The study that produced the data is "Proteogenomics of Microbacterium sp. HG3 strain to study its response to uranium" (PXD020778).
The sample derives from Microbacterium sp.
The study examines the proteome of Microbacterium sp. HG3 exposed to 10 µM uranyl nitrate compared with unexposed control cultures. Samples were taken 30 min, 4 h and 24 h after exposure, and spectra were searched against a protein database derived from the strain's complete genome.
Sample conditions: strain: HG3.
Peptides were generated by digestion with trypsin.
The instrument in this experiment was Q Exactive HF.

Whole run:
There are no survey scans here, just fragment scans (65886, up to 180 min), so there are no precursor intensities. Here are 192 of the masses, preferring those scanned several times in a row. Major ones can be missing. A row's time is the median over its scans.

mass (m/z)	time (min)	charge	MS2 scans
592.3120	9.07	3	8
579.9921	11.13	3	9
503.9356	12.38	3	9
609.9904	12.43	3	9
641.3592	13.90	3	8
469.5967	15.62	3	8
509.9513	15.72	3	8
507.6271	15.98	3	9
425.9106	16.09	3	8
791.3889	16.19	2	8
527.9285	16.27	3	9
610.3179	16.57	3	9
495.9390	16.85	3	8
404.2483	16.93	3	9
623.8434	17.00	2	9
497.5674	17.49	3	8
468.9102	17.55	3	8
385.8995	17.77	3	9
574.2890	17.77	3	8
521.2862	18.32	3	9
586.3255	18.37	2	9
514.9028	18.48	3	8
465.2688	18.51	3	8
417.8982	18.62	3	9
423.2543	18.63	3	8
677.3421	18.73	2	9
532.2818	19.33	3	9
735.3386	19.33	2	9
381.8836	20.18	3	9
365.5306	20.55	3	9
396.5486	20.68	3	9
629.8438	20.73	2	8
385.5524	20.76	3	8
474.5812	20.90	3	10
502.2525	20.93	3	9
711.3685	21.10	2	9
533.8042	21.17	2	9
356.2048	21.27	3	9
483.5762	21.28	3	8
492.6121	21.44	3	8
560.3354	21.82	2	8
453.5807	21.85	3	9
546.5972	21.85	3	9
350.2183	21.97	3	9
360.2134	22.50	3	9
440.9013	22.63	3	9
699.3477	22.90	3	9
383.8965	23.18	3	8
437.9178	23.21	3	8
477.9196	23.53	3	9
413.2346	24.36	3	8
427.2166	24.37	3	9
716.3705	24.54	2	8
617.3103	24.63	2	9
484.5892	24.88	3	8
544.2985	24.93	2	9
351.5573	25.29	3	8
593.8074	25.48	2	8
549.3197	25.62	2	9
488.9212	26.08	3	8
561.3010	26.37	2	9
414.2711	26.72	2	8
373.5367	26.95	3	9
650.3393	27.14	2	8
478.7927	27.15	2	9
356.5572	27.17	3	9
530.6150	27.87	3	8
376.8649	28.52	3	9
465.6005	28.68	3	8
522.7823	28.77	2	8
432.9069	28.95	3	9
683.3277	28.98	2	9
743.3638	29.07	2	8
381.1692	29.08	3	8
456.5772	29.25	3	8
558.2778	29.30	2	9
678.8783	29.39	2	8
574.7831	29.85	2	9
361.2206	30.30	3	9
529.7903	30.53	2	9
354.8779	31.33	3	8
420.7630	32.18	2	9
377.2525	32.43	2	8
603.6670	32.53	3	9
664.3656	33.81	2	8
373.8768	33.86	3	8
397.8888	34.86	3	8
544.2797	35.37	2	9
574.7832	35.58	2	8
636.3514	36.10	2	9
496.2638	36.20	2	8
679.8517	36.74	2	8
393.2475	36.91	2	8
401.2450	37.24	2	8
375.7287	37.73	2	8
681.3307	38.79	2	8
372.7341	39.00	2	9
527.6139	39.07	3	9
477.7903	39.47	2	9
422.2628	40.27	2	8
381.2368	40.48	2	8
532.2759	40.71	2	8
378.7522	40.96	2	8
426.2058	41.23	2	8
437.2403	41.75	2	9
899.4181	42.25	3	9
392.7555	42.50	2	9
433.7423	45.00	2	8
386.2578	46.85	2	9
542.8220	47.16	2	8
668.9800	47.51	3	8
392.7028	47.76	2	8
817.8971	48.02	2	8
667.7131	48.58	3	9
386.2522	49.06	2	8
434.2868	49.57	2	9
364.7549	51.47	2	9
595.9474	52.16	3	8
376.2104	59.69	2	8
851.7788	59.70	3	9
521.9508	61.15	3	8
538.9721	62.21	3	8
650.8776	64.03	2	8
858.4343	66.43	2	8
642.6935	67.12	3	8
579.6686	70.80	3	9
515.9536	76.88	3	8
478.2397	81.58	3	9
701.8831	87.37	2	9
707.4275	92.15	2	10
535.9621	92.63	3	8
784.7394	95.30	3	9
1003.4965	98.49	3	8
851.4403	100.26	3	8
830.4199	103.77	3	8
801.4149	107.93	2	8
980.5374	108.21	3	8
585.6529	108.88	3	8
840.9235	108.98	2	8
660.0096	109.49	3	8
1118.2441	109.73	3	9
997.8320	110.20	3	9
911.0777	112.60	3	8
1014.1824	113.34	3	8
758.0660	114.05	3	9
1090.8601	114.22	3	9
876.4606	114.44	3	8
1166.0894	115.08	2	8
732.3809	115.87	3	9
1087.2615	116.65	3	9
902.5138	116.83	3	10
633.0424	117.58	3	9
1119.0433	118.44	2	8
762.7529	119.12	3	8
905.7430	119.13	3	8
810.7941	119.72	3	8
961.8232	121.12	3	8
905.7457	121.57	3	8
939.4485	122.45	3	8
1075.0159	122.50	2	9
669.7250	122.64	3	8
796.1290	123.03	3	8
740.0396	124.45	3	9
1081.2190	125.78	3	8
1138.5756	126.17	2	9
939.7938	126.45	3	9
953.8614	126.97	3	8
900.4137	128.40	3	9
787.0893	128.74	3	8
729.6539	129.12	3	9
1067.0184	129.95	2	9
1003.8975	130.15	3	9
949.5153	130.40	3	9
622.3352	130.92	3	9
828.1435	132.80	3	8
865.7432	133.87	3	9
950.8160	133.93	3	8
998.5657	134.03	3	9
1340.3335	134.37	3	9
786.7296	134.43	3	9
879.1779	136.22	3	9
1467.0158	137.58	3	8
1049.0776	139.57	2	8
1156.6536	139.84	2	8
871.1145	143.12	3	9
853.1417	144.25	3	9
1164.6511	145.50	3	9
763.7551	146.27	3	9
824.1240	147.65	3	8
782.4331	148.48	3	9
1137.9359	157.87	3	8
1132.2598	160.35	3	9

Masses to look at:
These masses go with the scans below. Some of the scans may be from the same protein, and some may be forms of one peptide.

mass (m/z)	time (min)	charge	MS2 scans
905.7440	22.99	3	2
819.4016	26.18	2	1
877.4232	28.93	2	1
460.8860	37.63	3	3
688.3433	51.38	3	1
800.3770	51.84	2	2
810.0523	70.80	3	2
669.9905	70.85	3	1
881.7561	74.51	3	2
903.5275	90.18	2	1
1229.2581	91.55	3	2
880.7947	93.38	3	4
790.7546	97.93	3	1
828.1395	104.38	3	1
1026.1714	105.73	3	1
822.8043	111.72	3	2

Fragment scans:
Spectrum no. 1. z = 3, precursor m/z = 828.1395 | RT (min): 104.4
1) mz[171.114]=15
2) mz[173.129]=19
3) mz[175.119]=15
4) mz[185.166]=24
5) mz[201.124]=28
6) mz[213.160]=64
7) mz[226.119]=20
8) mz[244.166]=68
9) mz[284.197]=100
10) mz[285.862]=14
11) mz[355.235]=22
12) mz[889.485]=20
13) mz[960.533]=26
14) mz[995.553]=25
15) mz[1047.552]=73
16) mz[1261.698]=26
Assignments: y2 (244.166); y8 (889.485); y10 (1047.552); y12 (1261.698); b2 (213.160); b3 (284.197); b11 (995.553); a2 (185.166); internal VA (171.114); internal LS-CO (173.129); internal LS (201.124); internal PQ (226.119); internal QIL (355.235)
Proposed peptide: LVALAGTGSPQILTLSANSLAM(+15.99)LPK 90%

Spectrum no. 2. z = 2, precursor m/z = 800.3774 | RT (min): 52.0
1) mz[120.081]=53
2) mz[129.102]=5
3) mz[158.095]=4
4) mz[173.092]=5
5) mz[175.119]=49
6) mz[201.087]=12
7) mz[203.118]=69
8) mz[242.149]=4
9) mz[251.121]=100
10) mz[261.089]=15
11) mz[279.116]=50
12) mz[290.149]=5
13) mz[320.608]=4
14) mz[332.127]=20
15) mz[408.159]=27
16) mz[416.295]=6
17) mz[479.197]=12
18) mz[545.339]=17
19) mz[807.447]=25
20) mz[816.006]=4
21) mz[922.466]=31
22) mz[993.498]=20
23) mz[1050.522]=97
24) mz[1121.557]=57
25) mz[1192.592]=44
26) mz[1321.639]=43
Assignments: y1 (175.119); y3 (416.295); y4 (545.339); y7 (922.466); y8 (993.498); y9 (1050.522); y10 (1121.557); y11 (1192.592); y12 (1321.639); b2 (279.116); b3 (408.159); b4 (479.197); y1-NH3 (158.095); a2 (251.121); internal EA-CO (173.092); internal EA (201.087); internal ME (261.089); internal MEA (332.127); immonium F (120.081)
Proposed peptide: FMEAAGADFDELKR 99%

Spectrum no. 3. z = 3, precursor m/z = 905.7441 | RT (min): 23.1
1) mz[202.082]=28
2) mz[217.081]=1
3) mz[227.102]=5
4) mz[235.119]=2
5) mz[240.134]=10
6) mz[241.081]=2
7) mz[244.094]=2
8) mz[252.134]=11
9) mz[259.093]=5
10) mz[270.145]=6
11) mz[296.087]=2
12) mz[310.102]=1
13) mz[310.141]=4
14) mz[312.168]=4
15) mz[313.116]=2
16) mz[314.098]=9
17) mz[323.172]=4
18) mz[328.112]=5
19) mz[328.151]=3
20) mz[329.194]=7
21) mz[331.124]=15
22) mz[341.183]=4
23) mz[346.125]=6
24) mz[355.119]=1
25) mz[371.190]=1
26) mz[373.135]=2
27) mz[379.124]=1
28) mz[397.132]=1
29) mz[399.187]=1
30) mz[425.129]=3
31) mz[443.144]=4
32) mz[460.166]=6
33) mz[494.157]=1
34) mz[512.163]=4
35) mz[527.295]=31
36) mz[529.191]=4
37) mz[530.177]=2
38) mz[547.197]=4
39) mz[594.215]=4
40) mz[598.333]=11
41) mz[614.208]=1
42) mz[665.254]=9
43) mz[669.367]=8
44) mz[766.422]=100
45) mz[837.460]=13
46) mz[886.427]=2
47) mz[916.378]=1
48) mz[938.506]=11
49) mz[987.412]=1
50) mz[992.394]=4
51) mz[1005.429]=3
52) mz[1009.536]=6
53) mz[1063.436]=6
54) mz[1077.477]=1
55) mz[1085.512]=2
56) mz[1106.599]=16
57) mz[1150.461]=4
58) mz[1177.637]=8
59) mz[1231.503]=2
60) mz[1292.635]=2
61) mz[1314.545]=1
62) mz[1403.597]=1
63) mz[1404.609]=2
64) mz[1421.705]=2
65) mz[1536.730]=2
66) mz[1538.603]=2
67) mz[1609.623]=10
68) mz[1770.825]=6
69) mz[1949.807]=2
Assignments: y3 (329.194); y5 (527.295); y6 (598.333); y7 (669.367); y8 (766.422); y9 (837.460); y10 (938.506); y11 (1009.536); y12 (1106.599); y13 (1177.637); y15 (1421.705); y16 (1536.730); y18 (1770.825); b2 (202.082); b3 (331.124); b4 (460.166); b5 (547.197); b14 (1538.603); b15 (1609.623); b19 (1949.807); y3-NH3 (312.168); b3-H2O (313.116); b3-NH3 (314.098); b4-NH3 (443.144); b5-H2O (529.191); b5-NH3 (530.177); internal ES (217.081); internal PE (227.102); internal PH (235.119); internal APA (240.134); internal EE-H2O (241.081); internal NE (244.094); internal TAP-H2O (252.134); internal EE (259.093); internal TAP (270.145); internal PET-H2O (310.141); internal EES-H2O (328.112); internal PET (328.151); internal APAT (341.183); internal EES (346.125); internal NEE (373.135); internal PETA (399.187); internal PHDED (594.215); internal PHDEDA (665.254)
Proposed peptide: SNEESPETAPHDEDAPATAPAAPTPGR 99%

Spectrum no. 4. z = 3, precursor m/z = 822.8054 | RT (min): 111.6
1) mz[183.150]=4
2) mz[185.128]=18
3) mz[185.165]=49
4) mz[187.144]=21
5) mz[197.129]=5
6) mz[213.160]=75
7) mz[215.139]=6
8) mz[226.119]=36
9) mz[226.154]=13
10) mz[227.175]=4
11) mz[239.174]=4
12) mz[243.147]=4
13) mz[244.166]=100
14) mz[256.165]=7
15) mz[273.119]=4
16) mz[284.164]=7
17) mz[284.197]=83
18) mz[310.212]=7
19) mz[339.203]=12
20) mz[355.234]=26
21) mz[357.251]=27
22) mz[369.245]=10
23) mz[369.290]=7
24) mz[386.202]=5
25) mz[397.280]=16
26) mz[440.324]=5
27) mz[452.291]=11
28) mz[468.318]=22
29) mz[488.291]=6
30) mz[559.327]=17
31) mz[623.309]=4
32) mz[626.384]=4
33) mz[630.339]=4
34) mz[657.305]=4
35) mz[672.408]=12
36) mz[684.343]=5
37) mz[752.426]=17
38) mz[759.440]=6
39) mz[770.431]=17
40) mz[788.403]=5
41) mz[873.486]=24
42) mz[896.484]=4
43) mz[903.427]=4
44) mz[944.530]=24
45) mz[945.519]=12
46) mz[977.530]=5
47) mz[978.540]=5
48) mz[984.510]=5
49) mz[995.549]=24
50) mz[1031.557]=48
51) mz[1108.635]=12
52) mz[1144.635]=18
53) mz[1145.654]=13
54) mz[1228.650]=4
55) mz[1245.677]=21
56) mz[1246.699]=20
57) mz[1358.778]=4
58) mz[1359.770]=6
Compared with scan 1, this peptide measures about 16.00 Da lighter. Shared peaks include scan 1's b2, b3, b11 and y2. Shifted by that mass: scan 1's y8 to 873.486, y10 to 1031.557, y12 to 1245.677.
Assignments: y2 (244.166); y3 (357.251); y4 (488.291); y5 (559.327); y6 (672.408); y7 (759.440); y8 (873.486); y9 (944.530); y10 (1031.557); y11 (1144.635); y12 (1245.677); y13 (1358.778); b2 (213.160); b3 (284.197); b4 (397.280); b5 (468.318); b7 (626.384); b9 (770.431); b11 (995.549); b12 (1108.635); y2-H2O (226.154); y12-NH3 (1228.650); b9-H2O (752.426); b11-H2O (977.530); b11-NH3 (978.540); a2 (185.165); a5 (440.324); internal AL (185.128); internal LT-CO (187.144); internal LT-H2O (197.129); internal LT (215.139); internal PQ (226.119); internal IL (227.175); internal ALA (256.165); internal SAN (273.119); internal PQI (339.203); internal QIL (355.234); internal LSAN (386.202); y13 isotope (1359.770)
Proposed peptide: LVALAGTGSPQILTLSANSLAMLPK 99%

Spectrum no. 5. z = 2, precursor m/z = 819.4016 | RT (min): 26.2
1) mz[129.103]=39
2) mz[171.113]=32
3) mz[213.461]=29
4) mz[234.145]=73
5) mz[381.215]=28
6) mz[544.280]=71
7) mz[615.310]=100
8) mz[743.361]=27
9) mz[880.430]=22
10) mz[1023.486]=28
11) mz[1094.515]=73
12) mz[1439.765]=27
Assignments: y2 (234.145); y3 (381.215); y4 (544.280); y9 (1023.486); b5 (615.310); b7 (743.361); b8 (880.430); b10 (1094.515); y1-H2O (129.103)
Proposed peptide: TRELDGAHVDYFSK 90%

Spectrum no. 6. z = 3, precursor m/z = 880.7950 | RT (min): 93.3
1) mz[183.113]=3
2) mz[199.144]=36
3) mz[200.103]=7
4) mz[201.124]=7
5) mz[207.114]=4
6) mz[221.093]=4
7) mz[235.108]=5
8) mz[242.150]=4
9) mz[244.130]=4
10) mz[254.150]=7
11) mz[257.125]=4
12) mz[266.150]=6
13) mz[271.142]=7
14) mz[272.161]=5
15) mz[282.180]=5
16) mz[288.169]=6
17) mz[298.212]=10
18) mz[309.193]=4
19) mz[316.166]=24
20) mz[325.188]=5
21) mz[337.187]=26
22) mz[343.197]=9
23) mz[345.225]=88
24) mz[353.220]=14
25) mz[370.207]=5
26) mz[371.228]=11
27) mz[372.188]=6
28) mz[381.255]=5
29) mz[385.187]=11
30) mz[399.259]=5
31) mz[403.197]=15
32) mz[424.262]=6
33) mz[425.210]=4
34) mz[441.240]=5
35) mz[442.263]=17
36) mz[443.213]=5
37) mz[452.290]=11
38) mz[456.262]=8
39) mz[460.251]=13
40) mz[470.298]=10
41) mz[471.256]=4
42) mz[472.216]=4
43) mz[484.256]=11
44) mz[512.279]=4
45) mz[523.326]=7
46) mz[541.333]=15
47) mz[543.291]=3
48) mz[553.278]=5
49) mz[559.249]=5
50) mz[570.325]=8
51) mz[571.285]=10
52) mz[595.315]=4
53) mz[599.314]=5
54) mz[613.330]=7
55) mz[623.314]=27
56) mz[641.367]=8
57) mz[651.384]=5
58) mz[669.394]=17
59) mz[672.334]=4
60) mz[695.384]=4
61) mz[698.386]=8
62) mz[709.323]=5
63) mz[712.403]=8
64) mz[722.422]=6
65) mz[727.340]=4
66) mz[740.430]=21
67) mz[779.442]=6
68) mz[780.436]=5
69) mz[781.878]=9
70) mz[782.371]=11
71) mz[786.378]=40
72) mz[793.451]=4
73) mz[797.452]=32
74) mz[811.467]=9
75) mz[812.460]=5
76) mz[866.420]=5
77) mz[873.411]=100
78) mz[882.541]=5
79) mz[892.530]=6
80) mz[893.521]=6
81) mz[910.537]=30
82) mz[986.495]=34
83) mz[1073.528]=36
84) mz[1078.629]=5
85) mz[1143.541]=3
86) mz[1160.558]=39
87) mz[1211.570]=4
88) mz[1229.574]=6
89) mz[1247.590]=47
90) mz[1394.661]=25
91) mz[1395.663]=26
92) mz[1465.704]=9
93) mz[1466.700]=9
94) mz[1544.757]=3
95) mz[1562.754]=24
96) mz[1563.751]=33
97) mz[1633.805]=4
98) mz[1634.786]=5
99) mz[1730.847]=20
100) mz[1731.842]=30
Assignments: y3 (345.225); y4 (460.251); y5 (623.314); y6 (786.378); y7 (873.411); y8 (986.495); y9 (1073.528); y10 (1160.558); y11 (1247.590); y12 (1394.661); y13 (1465.704); y14 (1562.754); y14^2+ (781.878); y16 (1730.847); b2 (199.144); b3 (298.212); b4 (399.259); b5 (470.298); b6 (541.333); b7 (669.394); b8 (740.430); b9 (797.452); b10 (910.537); b12 (1078.629); y10-NH3 (1143.541); y11-H2O (1229.574); b5-H2O (452.290); b6-H2O (523.326); b7-H2O (651.384); b8-H2O (722.422); b9-H2O (779.442); b10-H2O (892.530); a10 (882.541); internal VT-H2O (183.113); internal AQ (200.103); internal VT (201.124); internal FS-CO (207.114); internal FS (235.108); internal AGI (242.150); internal TAA (244.130); internal VTA-H2O (254.150); internal QAG (257.125); internal PAP (266.150); internal AAQ (271.142); internal VTA (272.161); internal IPA (282.180); internal PAF (316.166); internal PAPA (337.187); internal VTAA (343.197); internal QAGI (370.207); internal VVTA (371.228); internal TAAQ (372.188); internal PAFS (403.197); internal PAPAF (484.256); internal PAPAFS (571.285); y12 isotope (1395.663); y13 isotope (1466.700); y14 isotope (1563.751); y16 isotope (1731.842)
Proposed peptide: VVVTAAQAGIPAPAFSSSLSYYDGIR 99%

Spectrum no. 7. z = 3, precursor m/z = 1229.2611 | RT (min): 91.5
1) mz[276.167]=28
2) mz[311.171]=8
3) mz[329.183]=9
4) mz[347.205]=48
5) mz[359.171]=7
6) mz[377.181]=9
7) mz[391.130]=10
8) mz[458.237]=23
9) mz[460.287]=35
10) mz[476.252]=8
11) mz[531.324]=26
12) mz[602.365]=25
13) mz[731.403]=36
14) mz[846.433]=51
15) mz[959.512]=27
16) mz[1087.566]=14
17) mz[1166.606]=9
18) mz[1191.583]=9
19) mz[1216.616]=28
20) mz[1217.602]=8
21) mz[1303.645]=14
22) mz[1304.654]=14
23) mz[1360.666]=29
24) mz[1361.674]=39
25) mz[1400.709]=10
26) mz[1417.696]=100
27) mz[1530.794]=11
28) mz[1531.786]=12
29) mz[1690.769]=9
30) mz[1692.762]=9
Assignments: y2 (276.167); y3 (347.205); y4 (460.287); y5 (531.324); y6 (602.365); y7 (731.403); y8 (846.433); y9 (959.512); y10 (1087.566); y11 (1216.616); y12 (1303.645); y13 (1360.666); y14 (1417.696); y15 (1530.794); b4 (329.183); b5 (476.252); b4-H2O (311.171); b5-H2O (458.237); internal FPGG (359.171); internal TEC(+57.02) (391.130); y12 isotope (1304.654); y13 isotope (1361.674); y15 isotope (1531.786)
Proposed peptide: AVGTFPGGIHVELTGDDVTEC(+57.02)LGGSEQIDEAALATR 90%

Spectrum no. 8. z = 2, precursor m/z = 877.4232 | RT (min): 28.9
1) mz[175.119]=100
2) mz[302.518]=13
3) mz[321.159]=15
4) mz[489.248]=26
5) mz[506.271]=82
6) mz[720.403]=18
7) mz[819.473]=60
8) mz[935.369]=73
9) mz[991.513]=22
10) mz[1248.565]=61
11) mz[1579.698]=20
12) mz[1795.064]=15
Assignments: y1 (175.119); y4 (506.271); y6 (720.403); y7 (819.473); y9 (991.513); b9 (935.369); b12 (1248.565); b15 (1579.698); y2-NH3 (321.159); y4-NH3 (489.248)
Proposed peptide: SSDSETRGDVTLPAYR 90%

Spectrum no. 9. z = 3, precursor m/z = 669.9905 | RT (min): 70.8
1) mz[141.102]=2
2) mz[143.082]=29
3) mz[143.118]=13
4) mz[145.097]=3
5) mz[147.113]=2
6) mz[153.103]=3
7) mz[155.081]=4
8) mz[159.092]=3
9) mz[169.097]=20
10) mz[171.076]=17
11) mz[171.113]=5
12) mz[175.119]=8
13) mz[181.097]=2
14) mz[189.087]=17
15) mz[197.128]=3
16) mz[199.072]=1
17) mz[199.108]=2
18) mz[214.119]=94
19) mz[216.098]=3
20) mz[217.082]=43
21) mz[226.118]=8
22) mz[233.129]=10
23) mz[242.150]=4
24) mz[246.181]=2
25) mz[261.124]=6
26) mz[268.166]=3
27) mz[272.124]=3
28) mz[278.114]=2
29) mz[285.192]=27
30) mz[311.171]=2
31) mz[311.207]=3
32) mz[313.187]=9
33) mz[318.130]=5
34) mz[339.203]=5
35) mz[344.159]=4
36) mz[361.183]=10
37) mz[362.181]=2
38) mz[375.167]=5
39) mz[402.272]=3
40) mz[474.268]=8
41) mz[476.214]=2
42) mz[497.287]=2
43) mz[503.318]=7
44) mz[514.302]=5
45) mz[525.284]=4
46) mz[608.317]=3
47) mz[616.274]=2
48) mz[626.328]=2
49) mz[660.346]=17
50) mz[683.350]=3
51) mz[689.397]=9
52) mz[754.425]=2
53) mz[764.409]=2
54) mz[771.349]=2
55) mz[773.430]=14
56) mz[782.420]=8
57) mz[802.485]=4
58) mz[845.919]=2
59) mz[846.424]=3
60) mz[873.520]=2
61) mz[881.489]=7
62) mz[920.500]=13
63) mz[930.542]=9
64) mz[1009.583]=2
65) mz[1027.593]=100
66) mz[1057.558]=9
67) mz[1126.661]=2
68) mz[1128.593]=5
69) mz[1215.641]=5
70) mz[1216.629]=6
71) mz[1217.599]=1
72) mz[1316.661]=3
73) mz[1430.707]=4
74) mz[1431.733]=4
Assignments: y1 (175.119); y3 (361.183); y3^2+ (181.097); y4 (474.268); y5 (660.346); y6 (773.430); y7 (920.500); y8 (1057.558); y9 (1128.593); y10^2+ (608.317); y12 (1430.707); y14^2+ (845.919); b2 (217.082); b3 (318.130); y3-NH3 (344.159); b2-H2O (199.072); a2 (189.087); internal PYN (375.167); internal TPYN (476.214); immonium W (159.092); y14^2+ isotope (846.424)
Proposed peptide: TDTPYNTSAHFLWIGER 99%

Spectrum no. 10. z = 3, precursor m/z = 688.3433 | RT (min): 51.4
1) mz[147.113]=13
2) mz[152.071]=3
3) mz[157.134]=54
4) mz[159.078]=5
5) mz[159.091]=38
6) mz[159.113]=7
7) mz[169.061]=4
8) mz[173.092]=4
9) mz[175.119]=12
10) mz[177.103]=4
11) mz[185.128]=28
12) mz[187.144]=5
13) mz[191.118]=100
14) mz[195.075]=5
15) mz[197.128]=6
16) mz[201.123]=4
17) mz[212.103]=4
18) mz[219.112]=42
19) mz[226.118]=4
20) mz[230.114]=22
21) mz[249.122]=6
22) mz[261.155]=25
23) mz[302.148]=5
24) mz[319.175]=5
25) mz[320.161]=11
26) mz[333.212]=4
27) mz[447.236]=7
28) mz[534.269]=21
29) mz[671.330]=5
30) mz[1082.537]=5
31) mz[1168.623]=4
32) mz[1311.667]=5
Assignments: y1 (147.113); y2 (261.155); y3 (447.236); y4 (534.269); y5 (671.330); y9 (1168.623); b2 (219.112); b3 (320.161); b3-H2O (302.148); a2 (191.118); internal TQ-H2O (212.103); internal TQ (230.114); internal FT (249.122); immonium W (159.091)
Proposed peptide: AFTQGGFADLREVHSWNK 90%

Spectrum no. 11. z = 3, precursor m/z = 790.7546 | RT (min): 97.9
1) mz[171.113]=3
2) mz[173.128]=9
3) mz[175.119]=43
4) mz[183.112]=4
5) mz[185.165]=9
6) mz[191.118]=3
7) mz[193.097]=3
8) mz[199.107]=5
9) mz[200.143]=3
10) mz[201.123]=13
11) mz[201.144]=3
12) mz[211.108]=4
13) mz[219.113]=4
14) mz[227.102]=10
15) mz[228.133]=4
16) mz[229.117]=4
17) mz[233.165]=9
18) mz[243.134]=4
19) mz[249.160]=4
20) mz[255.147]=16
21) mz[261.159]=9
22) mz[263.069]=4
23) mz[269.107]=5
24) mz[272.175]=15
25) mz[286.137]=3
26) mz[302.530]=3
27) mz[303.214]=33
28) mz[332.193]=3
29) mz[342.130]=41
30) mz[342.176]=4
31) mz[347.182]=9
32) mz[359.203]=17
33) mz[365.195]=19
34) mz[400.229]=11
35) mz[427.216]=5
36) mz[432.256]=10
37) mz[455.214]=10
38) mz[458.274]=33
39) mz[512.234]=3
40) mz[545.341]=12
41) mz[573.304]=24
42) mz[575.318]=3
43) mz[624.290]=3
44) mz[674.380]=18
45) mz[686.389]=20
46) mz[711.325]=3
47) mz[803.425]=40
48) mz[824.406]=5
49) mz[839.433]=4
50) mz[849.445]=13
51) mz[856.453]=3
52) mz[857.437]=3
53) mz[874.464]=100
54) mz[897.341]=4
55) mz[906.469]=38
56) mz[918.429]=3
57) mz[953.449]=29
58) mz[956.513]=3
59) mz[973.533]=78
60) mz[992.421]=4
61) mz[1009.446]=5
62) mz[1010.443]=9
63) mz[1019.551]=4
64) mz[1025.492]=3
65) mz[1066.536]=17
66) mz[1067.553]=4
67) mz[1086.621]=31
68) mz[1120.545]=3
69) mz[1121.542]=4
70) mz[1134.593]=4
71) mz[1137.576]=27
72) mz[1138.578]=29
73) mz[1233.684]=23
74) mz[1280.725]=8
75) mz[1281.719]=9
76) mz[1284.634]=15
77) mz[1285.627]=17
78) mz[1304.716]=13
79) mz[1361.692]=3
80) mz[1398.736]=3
Assignments: y1 (175.119); y2 (303.214); y3 (432.256); y4 (545.341); y5 (674.380); y6 (803.425); y7 (874.464); y8 (973.533); y9 (1086.621); y10 (1233.684); y11 (1304.716); b2 (228.133); b3 (365.195); b5 (624.290); b6 (711.325); b7 (824.406); b8 (953.449); b9 (1066.536); b10 (1137.576); b11 (1284.634); y7-H2O (856.453); y7-NH3 (857.437); y8-NH3 (956.513); b2-NH3 (211.108); b3-H2O (347.182); b10-NH3 (1120.545); internal VA (171.113); internal SL-CO (173.128); internal SL-H2O (183.112); internal AF-CO (191.118); internal SL (201.123); internal AF (219.113); internal FL-CO (233.165); internal LE (243.134); internal FL (261.159); internal HM (269.107); b10-NH3 isotope (1121.542); b10 isotope (1138.578); b11 isotope (1285.627)
Proposed peptide: LNHMQSLELAFLVAEELEKR 99%
Probable second peptide in the scan: GGSGEVDM(+15.99)FLPEDIGYIDVSPR, charge 3, m/z 790.37; its peaks: y3 (359.203); y4 (458.274); y7 (849.445); y8 (906.469); y9 (1019.551)

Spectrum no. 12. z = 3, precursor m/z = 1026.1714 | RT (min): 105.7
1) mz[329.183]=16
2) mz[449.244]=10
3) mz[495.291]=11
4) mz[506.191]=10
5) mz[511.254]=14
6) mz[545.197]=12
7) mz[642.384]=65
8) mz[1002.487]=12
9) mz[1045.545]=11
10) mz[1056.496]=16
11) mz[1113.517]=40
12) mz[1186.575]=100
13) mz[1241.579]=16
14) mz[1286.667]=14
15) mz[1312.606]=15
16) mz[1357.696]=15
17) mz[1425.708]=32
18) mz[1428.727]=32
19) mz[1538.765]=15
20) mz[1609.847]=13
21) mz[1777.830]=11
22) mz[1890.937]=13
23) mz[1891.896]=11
Assignments: y6 (642.384); y11 (1186.575); y13 (1428.727); b5 (506.191); b9 (1002.487); b16 (1777.830); b17 (1890.937); precursor^2+ (1538.765)
Proposed peptide: DDFGAINIRPDFSTVELPSNMDPAVLDK 60%; or something else 40%

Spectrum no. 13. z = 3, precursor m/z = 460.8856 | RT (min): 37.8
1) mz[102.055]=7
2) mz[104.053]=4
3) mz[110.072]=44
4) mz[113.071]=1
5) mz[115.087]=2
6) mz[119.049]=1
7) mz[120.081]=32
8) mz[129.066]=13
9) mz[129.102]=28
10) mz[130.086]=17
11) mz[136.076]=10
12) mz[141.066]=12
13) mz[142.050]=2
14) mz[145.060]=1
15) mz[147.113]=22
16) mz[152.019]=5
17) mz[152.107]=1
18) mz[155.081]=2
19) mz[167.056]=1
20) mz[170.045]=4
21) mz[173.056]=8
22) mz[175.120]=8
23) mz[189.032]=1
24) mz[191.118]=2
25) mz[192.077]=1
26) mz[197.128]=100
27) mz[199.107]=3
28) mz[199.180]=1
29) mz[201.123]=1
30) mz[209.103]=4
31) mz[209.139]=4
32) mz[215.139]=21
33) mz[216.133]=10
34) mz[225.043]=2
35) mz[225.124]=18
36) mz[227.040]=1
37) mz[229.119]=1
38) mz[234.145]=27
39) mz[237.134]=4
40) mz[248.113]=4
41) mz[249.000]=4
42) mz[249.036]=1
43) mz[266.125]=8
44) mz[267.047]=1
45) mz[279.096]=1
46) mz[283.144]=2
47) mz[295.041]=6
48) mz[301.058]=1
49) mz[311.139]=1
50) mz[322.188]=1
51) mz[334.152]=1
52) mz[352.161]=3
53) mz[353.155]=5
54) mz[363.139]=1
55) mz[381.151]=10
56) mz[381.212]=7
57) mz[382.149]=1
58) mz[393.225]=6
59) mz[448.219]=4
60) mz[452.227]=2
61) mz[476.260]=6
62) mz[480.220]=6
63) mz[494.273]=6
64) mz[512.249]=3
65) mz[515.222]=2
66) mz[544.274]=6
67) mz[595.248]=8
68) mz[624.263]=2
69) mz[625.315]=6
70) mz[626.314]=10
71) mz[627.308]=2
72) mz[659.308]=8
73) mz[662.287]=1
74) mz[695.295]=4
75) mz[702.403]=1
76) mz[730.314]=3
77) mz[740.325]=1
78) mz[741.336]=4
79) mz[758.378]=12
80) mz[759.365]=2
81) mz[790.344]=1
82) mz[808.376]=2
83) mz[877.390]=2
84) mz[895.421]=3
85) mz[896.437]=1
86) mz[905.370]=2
Compared with scan 5, this peptide measures about 257.15 Da lighter. Recurring here: scan 5's y2, y3 and y4.
Assignments: y1 (147.113); y2 (234.145); y3 (381.212); y4 (544.274); y5 (659.308); y6 (758.378); y7 (895.421); y7^2+ (448.219); y9^2+ (512.249); y11^2+ (626.314); y1-H2O (129.102); y1-NH3 (130.086); y2-H2O (216.133); y6-NH3 (741.336); b2-H2O (225.124); a1 (102.055); a2 (215.139); internal GA (129.066); internal DG-CO (145.060); internal DG (173.056); internal LD-CO (201.123); internal AH (209.103); internal HV-CO (209.139); internal LD (229.119); internal HV (237.134); internal GAH (266.125); internal DY (279.096); internal YF-CO (283.144); internal YF (311.139); internal HVD (352.161); internal DGAH (381.151); internal HVDY (515.222); immonium H (110.072); immonium F (120.081); immonium Y (136.076)
Proposed peptide: ELDGAHVDYFSK 99%

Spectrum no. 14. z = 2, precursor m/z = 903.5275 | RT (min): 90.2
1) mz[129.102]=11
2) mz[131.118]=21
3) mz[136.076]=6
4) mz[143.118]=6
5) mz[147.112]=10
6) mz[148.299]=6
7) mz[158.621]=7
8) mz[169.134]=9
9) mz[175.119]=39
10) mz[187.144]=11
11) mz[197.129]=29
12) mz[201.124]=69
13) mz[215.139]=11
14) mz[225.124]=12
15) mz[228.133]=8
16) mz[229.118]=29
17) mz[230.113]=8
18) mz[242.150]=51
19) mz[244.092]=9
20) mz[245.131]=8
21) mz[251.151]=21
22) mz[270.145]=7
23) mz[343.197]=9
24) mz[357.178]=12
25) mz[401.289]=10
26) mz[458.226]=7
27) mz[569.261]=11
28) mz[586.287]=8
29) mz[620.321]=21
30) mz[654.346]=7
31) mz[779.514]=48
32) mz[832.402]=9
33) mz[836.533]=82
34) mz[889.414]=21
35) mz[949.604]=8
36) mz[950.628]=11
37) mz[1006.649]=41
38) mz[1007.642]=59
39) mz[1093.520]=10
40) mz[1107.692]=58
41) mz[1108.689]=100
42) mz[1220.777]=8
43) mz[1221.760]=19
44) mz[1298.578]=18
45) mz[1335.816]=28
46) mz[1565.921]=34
Assignments: y1 (175.119); y3 (401.289); y7 (779.514); y8 (836.533); y9 (949.604); y10 (1006.649); y11 (1107.692); y12 (1220.777); b2 (242.150); b3 (343.197); b5 (586.287); b2-NH3 (225.124); b5-NH3 (569.261); internal GLG (228.133); internal ENL (357.178); internal TENL (458.226)
Proposed peptide: IQTENLTGLGPPAILLR 99%

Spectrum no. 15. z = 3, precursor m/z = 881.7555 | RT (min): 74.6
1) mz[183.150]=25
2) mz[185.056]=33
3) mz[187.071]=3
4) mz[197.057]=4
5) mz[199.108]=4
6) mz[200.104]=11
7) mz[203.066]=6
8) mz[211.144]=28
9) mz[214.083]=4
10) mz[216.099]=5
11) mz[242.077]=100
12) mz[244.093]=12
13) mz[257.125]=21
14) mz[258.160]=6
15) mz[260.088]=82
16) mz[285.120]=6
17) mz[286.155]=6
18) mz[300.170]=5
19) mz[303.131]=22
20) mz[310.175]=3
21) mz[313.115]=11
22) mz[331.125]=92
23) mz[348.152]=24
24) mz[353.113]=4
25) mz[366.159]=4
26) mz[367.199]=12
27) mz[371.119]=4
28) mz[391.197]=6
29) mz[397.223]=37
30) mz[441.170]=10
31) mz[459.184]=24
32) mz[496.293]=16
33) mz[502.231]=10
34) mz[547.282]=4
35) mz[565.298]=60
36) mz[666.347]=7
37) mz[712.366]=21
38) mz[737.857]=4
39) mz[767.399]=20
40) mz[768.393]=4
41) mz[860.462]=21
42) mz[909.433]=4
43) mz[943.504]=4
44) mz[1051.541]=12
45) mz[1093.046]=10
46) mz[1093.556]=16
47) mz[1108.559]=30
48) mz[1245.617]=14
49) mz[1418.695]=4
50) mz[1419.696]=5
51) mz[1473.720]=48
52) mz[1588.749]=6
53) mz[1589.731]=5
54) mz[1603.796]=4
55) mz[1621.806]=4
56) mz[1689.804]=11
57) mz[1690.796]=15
Assignments: y2 (310.175); y3 (367.199); y5 (565.298); y6 (666.347); y7 (767.399); y10 (1051.541); y11 (1108.559); y12 (1245.617); y14 (1473.720); y15 (1588.749); y16 (1689.804); y20^2+ (1093.046); b2 (203.066); b3 (260.088); b4 (331.125); b5 (459.184); y5-H2O (547.282); b2-H2O (185.056); b3-H2O (242.077); b4-H2O (313.115); b5-H2O (441.170); a4 (303.131); internal PL-CO (183.150); internal TP (199.108); internal AQ (200.104); internal PL (211.144); internal SGA (216.099); internal GAQ (257.125); internal WV-CO (258.160); internal WV (286.155); internal LW (300.170); internal PMH (366.159); internal PLW (397.223); internal PLWV (496.293); internal WVTD (502.231); internal PLWVTD (712.366); y20^2+ isotope (1093.556); y16 isotope (1690.796)
Proposed peptide: DSGAQPLWVTDPMHGNGITTPTGYK 99%

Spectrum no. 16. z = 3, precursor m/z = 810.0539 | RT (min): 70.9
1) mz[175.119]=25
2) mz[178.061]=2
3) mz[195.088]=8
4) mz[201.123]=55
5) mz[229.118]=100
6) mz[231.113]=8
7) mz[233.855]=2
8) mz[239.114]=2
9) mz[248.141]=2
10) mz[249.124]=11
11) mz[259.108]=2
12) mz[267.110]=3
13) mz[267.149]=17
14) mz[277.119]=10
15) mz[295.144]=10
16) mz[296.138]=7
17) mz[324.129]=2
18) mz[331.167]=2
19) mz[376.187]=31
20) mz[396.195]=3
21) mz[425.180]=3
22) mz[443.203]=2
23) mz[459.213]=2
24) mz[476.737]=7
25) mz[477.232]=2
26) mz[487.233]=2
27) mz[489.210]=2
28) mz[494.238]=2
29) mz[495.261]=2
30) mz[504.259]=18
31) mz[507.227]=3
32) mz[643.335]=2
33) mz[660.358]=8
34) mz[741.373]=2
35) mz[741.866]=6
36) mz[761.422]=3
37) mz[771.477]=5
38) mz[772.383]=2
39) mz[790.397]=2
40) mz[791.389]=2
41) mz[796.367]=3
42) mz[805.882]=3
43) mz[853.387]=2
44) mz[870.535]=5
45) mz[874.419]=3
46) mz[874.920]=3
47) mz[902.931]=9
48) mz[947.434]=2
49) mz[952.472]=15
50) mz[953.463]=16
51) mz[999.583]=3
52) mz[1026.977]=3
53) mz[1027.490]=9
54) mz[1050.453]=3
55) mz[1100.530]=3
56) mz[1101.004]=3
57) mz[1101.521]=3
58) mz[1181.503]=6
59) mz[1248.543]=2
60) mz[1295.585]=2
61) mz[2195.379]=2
Assignments: y1 (175.119); y4 (504.259); y5 (660.358); y7 (952.472); y7^2+ (476.737); y12^2+ (741.373); y13^2+ (805.882); y14^2+ (874.419); y15^2+ (902.931); y16^2+ (953.463); y17^2+ (1026.977); y18^2+ (1100.530); b2 (229.118); b3 (376.187); b8 (947.434); y4-NH3 (487.233); y5-NH3 (643.335); y6-NH3 (772.383); y8-NH3 (1050.453); y9-NH3 (1181.503); a2 (201.123); internal GH (195.088); internal FT-H2O (231.113); internal HE-CO (239.114); internal FT (249.124); internal EF-H2O (259.108); internal HE (267.110); internal FF-CO (267.149); internal EF (277.119); internal FF (295.144); internal TGH (296.138); internal GHE (324.129); internal FFT (396.195); internal TGHE (425.180); internal FTGH (443.203); y14^2+ isotope (874.920)
Proposed peptide: VEFFTGHEGLLMDYERPMTR 99%

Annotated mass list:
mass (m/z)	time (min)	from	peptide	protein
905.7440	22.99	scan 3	SNEESPETAPHDEDAPATAPAAPTPGR	-
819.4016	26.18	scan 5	TRELDGAHVDYFSK	3-deoxy-7-phosphoheptulonate synthase class II (A0ACD4B9R7)
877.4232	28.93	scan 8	SSDSETRGDVTLPAYR	3-deoxy-7-phosphoheptulonate synthase class II (A0ACD4B9R7)
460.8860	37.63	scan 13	ELDGAHVDYFSK	3-deoxy-7-phosphoheptulonate synthase class II (A0ACD4B9R7)
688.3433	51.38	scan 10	AFTQGGFADLREVHSWNK	3-deoxy-7-phosphoheptulonate synthase class II (A0ACD4B9R7)
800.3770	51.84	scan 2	FMEAAGADFDELKR	3-deoxy-7-phosphoheptulonate synthase class II (A0ACD4B9R7)
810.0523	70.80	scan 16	VEFFTGHEGLLMDYERPMTR	3-deoxy-7-phosphoheptulonate synthase class II (A0ACD4B9R7)
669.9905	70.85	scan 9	TDTPYNTSAHFLWIGER	3-deoxy-7-phosphoheptulonate synthase class II (A0ACD4B9R7)
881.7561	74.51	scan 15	DSGAQPLWVTDPMHGNGITTPTGYK	3-deoxy-7-phosphoheptulonate synthase class II (A0ACD4B9R7)
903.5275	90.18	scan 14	IQTENLTGLGPPAILLR	-
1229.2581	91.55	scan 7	AVGTFPGGIHVELTGDDVTEC(+57.02)LGGSEQIDEAALATR	3-deoxy-7-phosphoheptulonate synthase class II (A0ACD4B9R7)
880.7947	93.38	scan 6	VVVTAAQAGIPAPAFSSSLSYYDGIR	-
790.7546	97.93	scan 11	LNHMQSLELAFLVAEELEKR	3-deoxy-7-phosphoheptulonate synthase class II (A0ACD4B9R7)
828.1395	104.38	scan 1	LVALAGTGSPQILTLSANSLAM(+15.99)LPK	-
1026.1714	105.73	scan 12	DDFGAINIRPDFSTVELPSNMDPAVLDK (uncertain)	-
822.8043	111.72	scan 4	LVALAGTGSPQILTLSANSLAMLPK	-

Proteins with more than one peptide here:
- Scans 2, 5, 7, 8, 9, 10, 11, 13, 15 and 16: 10 peptides of 3-deoxy-7-phosphoheptulonate synthase class II (NMQ05_07105, A0ACD4B9R7, Microbacterium maritypicum). These scans cover residues 120-135, 172-189, 213-246, 251-281, 339-363, 383-418 and 427-446 of its 446 residues.